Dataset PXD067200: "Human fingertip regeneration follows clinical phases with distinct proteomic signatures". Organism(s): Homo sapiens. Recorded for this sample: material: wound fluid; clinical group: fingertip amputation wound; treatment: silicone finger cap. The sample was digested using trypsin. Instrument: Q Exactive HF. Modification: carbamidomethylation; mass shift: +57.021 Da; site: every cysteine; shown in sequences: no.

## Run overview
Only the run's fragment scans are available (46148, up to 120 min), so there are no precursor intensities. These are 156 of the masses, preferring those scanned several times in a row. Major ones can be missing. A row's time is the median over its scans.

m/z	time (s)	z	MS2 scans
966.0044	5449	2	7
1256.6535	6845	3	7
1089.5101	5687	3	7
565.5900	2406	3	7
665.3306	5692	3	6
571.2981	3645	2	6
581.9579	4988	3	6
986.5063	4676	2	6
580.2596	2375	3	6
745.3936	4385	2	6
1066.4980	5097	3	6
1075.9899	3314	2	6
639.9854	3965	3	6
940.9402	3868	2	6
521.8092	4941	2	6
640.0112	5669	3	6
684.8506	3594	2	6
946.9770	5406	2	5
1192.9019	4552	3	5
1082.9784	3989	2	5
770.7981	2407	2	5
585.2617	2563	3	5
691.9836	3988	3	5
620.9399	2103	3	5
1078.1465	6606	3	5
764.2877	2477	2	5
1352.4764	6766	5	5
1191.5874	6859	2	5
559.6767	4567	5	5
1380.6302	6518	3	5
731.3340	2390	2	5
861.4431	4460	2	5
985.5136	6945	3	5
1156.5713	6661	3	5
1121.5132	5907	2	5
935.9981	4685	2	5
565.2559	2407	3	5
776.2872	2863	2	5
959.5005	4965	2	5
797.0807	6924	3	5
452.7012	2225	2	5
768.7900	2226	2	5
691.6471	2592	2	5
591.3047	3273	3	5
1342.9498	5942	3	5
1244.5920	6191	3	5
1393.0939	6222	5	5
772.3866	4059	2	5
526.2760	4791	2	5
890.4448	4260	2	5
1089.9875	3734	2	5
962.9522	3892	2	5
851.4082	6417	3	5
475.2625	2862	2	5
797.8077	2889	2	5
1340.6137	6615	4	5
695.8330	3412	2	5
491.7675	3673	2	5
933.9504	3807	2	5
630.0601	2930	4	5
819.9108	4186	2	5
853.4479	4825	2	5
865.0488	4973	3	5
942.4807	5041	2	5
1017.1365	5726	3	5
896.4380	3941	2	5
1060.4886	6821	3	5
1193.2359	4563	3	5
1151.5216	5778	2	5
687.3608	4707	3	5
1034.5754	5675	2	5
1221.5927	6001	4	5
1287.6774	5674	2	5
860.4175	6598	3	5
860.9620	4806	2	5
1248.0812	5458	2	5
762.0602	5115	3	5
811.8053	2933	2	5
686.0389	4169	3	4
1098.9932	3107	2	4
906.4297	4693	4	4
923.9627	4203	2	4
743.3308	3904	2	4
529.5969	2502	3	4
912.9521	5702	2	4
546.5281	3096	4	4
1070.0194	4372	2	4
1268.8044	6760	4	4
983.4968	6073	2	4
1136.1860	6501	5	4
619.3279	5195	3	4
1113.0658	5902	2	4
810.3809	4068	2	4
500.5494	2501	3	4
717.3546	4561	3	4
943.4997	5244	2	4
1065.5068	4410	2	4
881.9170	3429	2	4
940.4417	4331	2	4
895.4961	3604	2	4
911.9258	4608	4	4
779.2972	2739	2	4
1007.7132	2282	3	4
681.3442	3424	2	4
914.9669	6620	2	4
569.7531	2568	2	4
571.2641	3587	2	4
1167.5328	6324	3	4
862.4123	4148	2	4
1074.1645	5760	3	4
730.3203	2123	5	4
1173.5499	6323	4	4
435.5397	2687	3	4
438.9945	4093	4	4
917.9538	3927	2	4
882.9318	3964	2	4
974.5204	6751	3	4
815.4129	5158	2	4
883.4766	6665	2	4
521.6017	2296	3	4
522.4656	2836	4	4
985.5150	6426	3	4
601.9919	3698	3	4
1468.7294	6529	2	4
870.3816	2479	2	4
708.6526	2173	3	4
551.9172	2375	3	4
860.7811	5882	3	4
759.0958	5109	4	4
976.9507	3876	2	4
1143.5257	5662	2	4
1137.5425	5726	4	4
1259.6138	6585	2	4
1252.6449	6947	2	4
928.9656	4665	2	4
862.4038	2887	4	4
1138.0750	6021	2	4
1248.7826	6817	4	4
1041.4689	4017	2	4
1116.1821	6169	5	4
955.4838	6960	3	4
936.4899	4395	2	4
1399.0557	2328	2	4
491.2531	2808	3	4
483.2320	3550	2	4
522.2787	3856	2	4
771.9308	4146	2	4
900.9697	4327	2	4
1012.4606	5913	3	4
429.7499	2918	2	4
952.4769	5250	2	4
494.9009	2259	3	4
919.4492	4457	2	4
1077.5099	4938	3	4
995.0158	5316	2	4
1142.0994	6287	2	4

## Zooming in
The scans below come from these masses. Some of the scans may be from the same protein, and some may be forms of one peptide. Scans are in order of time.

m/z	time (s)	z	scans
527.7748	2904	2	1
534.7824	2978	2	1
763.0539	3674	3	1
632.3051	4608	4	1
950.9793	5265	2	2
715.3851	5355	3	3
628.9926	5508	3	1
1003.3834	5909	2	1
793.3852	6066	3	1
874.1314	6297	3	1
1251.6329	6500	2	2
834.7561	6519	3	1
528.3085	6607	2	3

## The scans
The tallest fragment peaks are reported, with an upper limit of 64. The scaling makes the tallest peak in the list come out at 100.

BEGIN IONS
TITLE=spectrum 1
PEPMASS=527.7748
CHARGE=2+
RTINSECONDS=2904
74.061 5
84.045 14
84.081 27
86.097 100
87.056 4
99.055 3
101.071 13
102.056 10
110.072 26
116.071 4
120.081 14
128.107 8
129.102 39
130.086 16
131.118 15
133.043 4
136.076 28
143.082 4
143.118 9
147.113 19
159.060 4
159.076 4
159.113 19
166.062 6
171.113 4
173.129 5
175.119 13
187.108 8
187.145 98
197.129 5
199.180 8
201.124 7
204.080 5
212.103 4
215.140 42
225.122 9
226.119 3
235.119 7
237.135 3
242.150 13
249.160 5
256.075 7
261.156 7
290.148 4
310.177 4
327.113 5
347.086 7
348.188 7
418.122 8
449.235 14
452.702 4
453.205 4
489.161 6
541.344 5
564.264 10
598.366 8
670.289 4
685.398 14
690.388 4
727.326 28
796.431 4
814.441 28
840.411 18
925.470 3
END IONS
Suggested sequence: TLIYDTSNK - confident
Protein: Immunoglobulin lambda variable 7-46 (IGLV7-46, A0A075B6I9)
Explained peaks: immonium L/I at 86.097; a_2 at 187.145; b_2 at 215.140; y_1-H2O at 129.102; y_6 at 727.326; immonium Y at 136.076; immonium K-NH3 at 84.081; y_1 at 147.113; y_7 at 840.411; y_1-NH3 at 130.086; y_4 at 449.235; y_5 at 564.264; y_4++ at 225.122; y_2 at 261.156; y_3 at 348.188; a_1 at 74.061; b_2-H2O at 197.129; immonium N at 87.056

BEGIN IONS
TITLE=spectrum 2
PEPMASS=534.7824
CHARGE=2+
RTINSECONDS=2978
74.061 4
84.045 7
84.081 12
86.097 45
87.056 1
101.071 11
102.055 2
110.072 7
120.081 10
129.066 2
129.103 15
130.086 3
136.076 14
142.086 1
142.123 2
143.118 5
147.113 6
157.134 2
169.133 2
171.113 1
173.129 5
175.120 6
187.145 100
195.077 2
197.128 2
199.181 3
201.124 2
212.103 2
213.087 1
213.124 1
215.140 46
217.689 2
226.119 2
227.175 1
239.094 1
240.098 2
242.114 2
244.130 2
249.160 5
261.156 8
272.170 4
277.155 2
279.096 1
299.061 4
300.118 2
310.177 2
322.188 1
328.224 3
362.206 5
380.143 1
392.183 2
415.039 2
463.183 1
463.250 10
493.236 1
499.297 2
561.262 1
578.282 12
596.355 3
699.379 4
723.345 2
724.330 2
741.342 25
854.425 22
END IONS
Suggested sequence: no reliable match

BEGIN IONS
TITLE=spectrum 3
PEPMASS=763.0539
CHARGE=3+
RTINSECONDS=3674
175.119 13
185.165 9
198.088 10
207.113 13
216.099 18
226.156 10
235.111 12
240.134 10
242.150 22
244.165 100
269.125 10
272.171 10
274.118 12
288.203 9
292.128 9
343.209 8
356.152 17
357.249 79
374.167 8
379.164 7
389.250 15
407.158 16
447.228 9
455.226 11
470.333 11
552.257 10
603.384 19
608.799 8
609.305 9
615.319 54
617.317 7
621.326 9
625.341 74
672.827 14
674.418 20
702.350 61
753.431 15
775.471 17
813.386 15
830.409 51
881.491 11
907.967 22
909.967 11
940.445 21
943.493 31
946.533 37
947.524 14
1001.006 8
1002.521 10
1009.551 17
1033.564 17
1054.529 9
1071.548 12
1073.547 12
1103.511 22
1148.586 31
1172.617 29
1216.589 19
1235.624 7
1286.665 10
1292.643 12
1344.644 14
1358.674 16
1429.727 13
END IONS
Suggested sequence: PHSRPYMAYLQIQSPAGQSR - probable
Protein: Cathepsin G (CTSG, P08311)
Explained peaks: y_7 at 702.350; y_6 at 615.319; y_8 at 830.409; y_9 at 943.493; b_9 at 1103.511; b_8 at 940.445; b_10 at 1216.589; y_8-NH3 at 813.386; b_11++ at 672.827; b_11 at 1344.644; y_1 at 175.119; y_10 at 1071.548; b_9++ at 552.257; b_10++ M+1 at 609.305; y_10-NH3 at 1054.529; y_4 at 447.228; b_10++ at 608.799

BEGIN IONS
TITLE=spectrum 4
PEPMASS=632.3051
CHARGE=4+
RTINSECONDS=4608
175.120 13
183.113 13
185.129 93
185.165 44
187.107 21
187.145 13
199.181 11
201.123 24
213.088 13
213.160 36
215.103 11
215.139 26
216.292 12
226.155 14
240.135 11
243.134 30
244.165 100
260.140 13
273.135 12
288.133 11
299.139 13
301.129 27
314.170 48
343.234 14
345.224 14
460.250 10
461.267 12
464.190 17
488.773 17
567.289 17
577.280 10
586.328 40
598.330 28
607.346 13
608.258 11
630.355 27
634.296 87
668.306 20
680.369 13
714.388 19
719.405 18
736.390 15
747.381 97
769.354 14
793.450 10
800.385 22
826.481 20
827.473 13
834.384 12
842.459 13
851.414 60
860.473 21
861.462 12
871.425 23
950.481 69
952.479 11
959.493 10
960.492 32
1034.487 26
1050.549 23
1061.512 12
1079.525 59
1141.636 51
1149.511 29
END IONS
Suggested sequence: HYYIGIIETTWDYASDHGEKK - confident
Protein: Ceruloplasmin (CP, P00450)
Explained peaks: b_6 at 747.381; b_5 at 634.296; y_10 at 1149.511; y_5 at 598.330; b_2 at 301.129; y_9 at 1034.487; y_8 at 871.425; y_7 at 800.385; b_7 at 860.473; y_11++ at 668.306; b_3 at 464.190; y_13++ at 769.354; b_7-H2O at 842.459; a_2 at 273.135; y_4 at 461.267; b_4 at 577.280

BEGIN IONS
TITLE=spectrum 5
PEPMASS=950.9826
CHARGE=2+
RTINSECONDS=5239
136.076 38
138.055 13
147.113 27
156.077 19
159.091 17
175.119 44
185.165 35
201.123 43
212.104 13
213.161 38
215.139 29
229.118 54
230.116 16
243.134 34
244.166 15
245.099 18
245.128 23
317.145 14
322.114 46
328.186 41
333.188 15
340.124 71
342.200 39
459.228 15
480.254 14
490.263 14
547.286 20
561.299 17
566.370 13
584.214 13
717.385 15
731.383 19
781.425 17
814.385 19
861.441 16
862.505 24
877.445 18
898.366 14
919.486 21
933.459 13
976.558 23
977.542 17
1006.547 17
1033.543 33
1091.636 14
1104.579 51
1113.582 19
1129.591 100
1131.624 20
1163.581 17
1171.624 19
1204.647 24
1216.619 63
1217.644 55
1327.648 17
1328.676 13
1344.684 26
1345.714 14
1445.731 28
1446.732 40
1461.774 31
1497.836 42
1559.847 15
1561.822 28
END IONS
Suggested sequence: SDHPM[+15.9949]IDINGIIVFGTR - confident
Protein: Collagen alpha-1(V) chain (COL5A1, P20908)
Explained peaks: b_3 at 340.124; b_3-H2O at 322.114; y_1 at 175.119; y_14-CH4SO at 1497.836; y_14 at 1561.822; y_8 at 862.505; y_11 at 1204.647; y_9 at 976.558; y_14++ at 781.425; y_3 at 333.188; y_4 at 480.254; b_5 at 584.214

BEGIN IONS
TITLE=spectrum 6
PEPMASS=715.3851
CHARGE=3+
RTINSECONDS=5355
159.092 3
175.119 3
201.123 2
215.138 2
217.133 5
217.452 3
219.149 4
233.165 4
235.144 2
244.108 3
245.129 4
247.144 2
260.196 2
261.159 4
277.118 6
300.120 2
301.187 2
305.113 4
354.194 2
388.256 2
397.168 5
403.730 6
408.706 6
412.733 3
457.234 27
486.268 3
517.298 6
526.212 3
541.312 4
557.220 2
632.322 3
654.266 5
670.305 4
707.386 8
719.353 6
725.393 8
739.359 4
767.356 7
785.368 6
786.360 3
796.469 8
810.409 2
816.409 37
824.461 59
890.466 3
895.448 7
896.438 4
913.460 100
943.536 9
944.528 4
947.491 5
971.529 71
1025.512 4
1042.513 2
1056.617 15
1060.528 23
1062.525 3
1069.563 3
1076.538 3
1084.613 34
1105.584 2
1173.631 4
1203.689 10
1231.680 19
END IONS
Suggested sequence: [+42.0106]-RTVAAPSVFIFPPSDEQLK - confident
Protein: Immunoglobulin kappa constant (IGKC, P01834)
Explained peaks: y_8 at 913.460; b_9 at 971.529; b_8 at 824.461; y_7 at 816.409; b_10 at 1084.613; y_8++ at 457.234; y_9 at 1060.528; b_11 at 1231.680; a_10 at 1056.617; a_11 at 1203.689; a_9 at 943.536; b_7-H2O at 707.386; b_7 at 725.393; a_8 at 796.469; y_8-H2O at 895.448; y_4 at 517.298; b_8-H2O++ at 403.730; y_7++ at 408.706; y_6 at 719.353; int(FP-CO) at 217.133; int(PPSD) at 397.168; int(VF-CO) at 219.149; b_5 at 541.312; int(FI-CO) at 233.165; y_8-NH3 at 896.438; int(FP) at 245.129; int(FI) at 261.159; int(PSDEQL) at 670.305; y_5 at 632.322; int(PPSDE) at 526.212; b_9++ at 486.268; b_8++ at 412.733; y_3 at 388.256; y_9-H2O at 1042.513; int(PSD) at 300.120; b_7-H2O++ at 354.194; int(VF) at 247.144; y_2 at 260.196; int(TV) at 201.123; int(PSDEQ) at 557.220

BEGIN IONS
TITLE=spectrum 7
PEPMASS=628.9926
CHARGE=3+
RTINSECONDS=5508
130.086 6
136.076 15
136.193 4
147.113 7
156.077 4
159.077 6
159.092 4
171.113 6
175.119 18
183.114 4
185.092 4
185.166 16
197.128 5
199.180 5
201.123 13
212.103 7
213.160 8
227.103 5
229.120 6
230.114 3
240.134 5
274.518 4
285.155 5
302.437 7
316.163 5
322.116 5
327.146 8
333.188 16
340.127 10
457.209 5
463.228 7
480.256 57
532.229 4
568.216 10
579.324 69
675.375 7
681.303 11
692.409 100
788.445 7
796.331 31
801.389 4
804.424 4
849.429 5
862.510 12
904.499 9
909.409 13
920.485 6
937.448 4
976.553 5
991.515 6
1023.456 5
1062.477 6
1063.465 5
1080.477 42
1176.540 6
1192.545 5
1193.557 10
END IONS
Compared with scan 5, the neutral mass is about 15.99 Da lighter. The peaks in common include that scan's b_3, y_1, y_3, y_4, y_8 and y_9. Shifted by that mass: that scan's b_5 to 568.216.
Suggested sequence: SDHPMIDINGIIVFGTR - confident
Protein: Collagen alpha-1(V) chain (COL5A1, P20908)
Explained peaks: y_6 at 692.409; y_5 at 579.324; y_4 at 480.256; b_10 at 1080.477; b_7 at 796.331; y_1 at 175.119; y_3 at 333.188; int(IV-CO) at 185.166; int(ID-CO) at 201.123; b_8 at 909.409; y_8 at 862.510; b_6 at 681.303; b_5 at 568.216; b_11 at 1193.557; b_3 at 340.127; int(IV) at 213.160; y_6-NH3 at 675.375; y_4-NH3 at 463.228; int(ID) at 229.120; int(GT) at 159.077; b_10-H2O at 1062.477; b_11-NH3 at 1176.540; int(GI) at 171.113; b_3-H2O at 322.116; y_3-NH3 at 316.163; int(ING) at 285.155; b_10-NH3 at 1063.465; y_9 at 976.553; int(PMID) at 457.209; b_9 at 1023.456; b_10-NH3++ at 532.229

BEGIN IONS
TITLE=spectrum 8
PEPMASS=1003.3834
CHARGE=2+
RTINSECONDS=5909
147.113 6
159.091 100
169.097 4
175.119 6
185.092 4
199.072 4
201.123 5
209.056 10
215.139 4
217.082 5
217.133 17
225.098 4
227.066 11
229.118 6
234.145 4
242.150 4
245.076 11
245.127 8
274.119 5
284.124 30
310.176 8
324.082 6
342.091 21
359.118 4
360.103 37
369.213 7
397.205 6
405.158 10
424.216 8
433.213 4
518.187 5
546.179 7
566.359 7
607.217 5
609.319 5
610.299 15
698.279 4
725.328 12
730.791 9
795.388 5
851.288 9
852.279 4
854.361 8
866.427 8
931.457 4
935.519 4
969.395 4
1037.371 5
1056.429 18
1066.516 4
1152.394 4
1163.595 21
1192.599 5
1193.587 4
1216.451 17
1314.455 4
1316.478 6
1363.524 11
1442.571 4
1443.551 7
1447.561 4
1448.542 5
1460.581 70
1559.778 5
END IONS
Suggested sequence: [+42.0106]-DSDWPFCSDEDWNYK - probable
Protein: Fibrinogen alpha chain (FGA, P02671)
Explained peaks: immonium W at 159.091; y_11 at 1460.581; b_3 at 360.103; b_3-H2O at 342.091; y_8 at 1056.429; y_9 at 1216.451; int(PF-CO) at 217.133; y_4 at 610.299; y_5 at 725.328; b_2-H2O at 227.066; b_2 at 245.076; y_10 at 1363.524; int(PFC) at 405.158; y_11++ at 730.791; y_2 at 310.176; y_6 at 854.361; y_3 at 424.216; int(PF) at 245.127; b_4 at 546.179; y_11-NH3 at 1443.551; y_1 at 147.113; b_8 at 1037.371; a_2 at 217.082; a_4 at 518.187; int(PFCSD) at 607.217; y_7 at 969.395; b_9 at 1152.394; y_11-H2O at 1442.571

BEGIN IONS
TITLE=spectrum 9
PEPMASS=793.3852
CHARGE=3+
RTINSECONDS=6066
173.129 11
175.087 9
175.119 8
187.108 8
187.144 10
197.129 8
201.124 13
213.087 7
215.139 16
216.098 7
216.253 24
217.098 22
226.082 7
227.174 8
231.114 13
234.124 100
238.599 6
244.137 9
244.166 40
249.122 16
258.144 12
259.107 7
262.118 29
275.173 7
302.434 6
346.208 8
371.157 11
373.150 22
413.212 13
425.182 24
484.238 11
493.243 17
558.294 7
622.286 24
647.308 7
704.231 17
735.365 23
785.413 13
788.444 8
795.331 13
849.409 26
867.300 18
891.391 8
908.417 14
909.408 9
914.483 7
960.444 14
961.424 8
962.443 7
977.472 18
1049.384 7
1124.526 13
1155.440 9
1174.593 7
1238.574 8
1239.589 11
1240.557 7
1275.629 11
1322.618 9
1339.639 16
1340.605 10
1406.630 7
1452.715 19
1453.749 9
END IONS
Suggested sequence: NFYSAETILTNFQNLEM[+15.9949]AQK - confident
Protein: Serpin A12 (SERPINA12, Q8IW75)
Explained peaks: a_2 at 234.124; b_2 at 262.118; y_7 at 849.409; b_3 at 425.182; y_5 at 622.286; y_6 at 735.365; y_12 at 1452.715; y_8 at 977.472; y_4 at 493.243; int(TI) at 215.139; y_11 at 1339.639; y_8-NH3 at 960.444; b_8-H2O at 908.417; y_7-CH4SO at 785.413; y_9 at 1124.526; b_7-H2O at 795.331; y_2-NH3 at 258.144; y_11-CH4SO at 1275.629; int(TI-CO) at 187.144; y_11-NH3 at 1322.618; b_8-NH3 at 909.408; y_3 at 346.208; y_10 at 1238.574; int(IL) at 227.174; int(TI-H2O) at 197.129; int(TN) at 216.098; y_2 at 275.173

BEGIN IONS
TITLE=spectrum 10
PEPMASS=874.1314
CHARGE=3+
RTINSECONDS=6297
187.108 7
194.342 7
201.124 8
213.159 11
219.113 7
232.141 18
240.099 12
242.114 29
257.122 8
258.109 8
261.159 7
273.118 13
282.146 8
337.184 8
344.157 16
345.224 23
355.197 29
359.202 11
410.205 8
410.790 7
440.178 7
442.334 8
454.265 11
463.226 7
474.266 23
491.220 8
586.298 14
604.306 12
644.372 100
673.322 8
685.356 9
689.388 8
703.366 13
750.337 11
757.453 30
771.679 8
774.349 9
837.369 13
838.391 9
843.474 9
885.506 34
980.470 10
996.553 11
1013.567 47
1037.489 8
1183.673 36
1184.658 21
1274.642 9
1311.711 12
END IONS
Suggested sequence: GSQAFLVSIYNEQGIQQIGLELGR - confident
Protein: Collagen alpha-1(V) chain (COL5A1, P20908)
Explained peaks: y_6 at 644.372; y_9 at 1013.567; y_11 at 1183.673; y_8 at 885.506; y_7 at 757.453; y_3 at 345.224; y_4 at 474.266; y_2 at 232.141; b_4 at 344.157; b_6-H2O at 586.298; b_7 at 703.366; b_3 at 273.118; b_6 at 604.306; int(EQ-H2O) at 240.099; y_12 at 1311.711; y_9-NH3 at 996.553; int(LV) at 213.159; b_7-H2O at 685.356; int(EQ) at 258.109; b_5 at 491.220; int(SI) at 201.124; int(QQ) at 257.122; int(VS) at 187.108; int(AF) at 219.113; int(FL) at 261.159; a_5 at 463.226

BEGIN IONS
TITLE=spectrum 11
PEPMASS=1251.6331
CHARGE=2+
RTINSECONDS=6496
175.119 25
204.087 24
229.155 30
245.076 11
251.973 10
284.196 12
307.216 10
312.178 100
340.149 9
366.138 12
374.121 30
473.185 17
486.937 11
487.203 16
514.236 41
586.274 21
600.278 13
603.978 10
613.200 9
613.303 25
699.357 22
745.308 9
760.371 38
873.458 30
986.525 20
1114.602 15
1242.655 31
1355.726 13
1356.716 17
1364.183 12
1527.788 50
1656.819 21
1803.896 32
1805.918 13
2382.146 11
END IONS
Suggested sequence: ILDEEVFEGDIQQLLFVSDHR - confident
Protein: Collagen alpha-1(V) chain (COL5A1, P20908)
Explained peaks: y_2 at 312.178; y_13 at 1527.788; y_4 at 514.236; y_6 at 760.371; y_15 at 1803.896; y_10 at 1242.655; int(DEE) at 374.121; y_7 at 873.458; y_5 at 613.303; y_1 at 175.119; b_6 at 699.357; y_14 at 1656.819; y_8 at 986.525; int(DEEV) at 473.185; int(LDEE) at 487.203; y_9 at 1114.602; y_11 at 1355.726; b_5 at 600.278; int(DE) at 245.076

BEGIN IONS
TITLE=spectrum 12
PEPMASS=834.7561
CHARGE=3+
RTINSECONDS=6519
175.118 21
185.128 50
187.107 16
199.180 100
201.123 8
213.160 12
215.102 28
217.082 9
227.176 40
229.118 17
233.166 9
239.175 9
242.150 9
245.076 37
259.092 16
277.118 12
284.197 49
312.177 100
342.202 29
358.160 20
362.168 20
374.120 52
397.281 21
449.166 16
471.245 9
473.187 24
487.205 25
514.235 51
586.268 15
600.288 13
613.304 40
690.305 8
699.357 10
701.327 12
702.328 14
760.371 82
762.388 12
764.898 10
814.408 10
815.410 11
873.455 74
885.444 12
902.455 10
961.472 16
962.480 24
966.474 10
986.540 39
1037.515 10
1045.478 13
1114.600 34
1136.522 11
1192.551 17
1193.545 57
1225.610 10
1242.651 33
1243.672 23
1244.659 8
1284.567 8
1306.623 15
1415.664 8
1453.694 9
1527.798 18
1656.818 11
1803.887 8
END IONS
The same neutral mass as scan 11, at another charge and at about the same time. Shared peaks include scan 11's y_6, y_7, y_8, y_9, y_10, y_13, y_14 and y_15.
Suggested sequence: ILDEEVFEGDIQQLLFVSDHR - confident
Protein: Collagen alpha-1(V) chain (COL5A1, P20908)
Explained peaks: a_2 at 199.180; y_2 at 312.177; y_6 at 760.371; y_7 at 873.455; int(DEE) at 374.120; y_4 at 514.235; y_5 at 613.304; b_2 at 227.176; y_8 at 986.540; int(DE) at 245.076; y_9 at 1114.600; y_10 at 1242.651; b_3 at 342.202; int(LDEE) at 487.205; int(DEEV) at 473.187; y_1 at 175.118; int(LDE) at 358.160; y_13 at 1527.798; int(LD) at 229.118; int(VS) at 187.107; int(EE) at 259.092; int(FEGD) at 449.166; b_5 at 600.288; int(FE) at 277.118; y_14 at 1656.818; y_15++ at 902.455; b_6 at 699.357; b_4 at 471.245; int(DE-CO) at 217.082; int(IQ) at 242.150; y_15 at 1803.887; int(LD-CO) at 201.123

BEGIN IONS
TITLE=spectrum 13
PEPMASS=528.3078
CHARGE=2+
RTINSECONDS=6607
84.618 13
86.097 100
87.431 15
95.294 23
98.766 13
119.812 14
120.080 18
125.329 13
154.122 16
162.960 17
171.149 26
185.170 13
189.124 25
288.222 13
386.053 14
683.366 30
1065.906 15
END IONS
Suggested sequence: QLVAAGVLDVA - possible
Protein: E3 ubiquitin-protein ligase TRIM23 (TRIM23, P36406), if the peptide is right
Explained peaks: immonium L/I at 86.097; y_2 at 189.124

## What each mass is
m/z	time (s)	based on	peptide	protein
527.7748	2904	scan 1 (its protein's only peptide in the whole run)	TLIYDTSNK	IGLV7-46 (rests on one peptide)
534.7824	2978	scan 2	unknown	-
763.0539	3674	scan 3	PHSRPYMAYLQIQSPAGQSR	CTSG
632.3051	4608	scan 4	HYYIGIIETTWDYASDHGEKK	CP
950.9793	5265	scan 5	SDHPM[+15.9949]IDINGIIVFGTR	COL5A1
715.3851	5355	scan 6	[+42.0106]-RTVAAPSVFIFPPSDEQLK	IGKC
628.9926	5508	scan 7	SDHPMIDINGIIVFGTR	COL5A1
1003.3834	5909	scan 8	[+42.0106]-DSDWPFCSDEDWNYK	FGA
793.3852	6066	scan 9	NFYSAETILTNFQNLEM[+15.9949]AQK	SERPINA12
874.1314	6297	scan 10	GSQAFLVSIYNEQGIQQIGLELGR	COL5A1
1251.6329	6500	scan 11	ILDEEVFEGDIQQLLFVSDHR	COL5A1
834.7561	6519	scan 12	ILDEEVFEGDIQQLLFVSDHR	COL5A1
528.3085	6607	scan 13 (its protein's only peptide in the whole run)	QLVAAGVLDVA (uncertain)	TRIM23, if the peptide is right (rests on one peptide)

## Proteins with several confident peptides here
- Scans 5, 7, 10, 11 and 12: 3 peptides of Collagen alpha-1(V) chain (COL5A1, P20908). These scans cover residues 111-134 and 194-231 of its 1838 residues.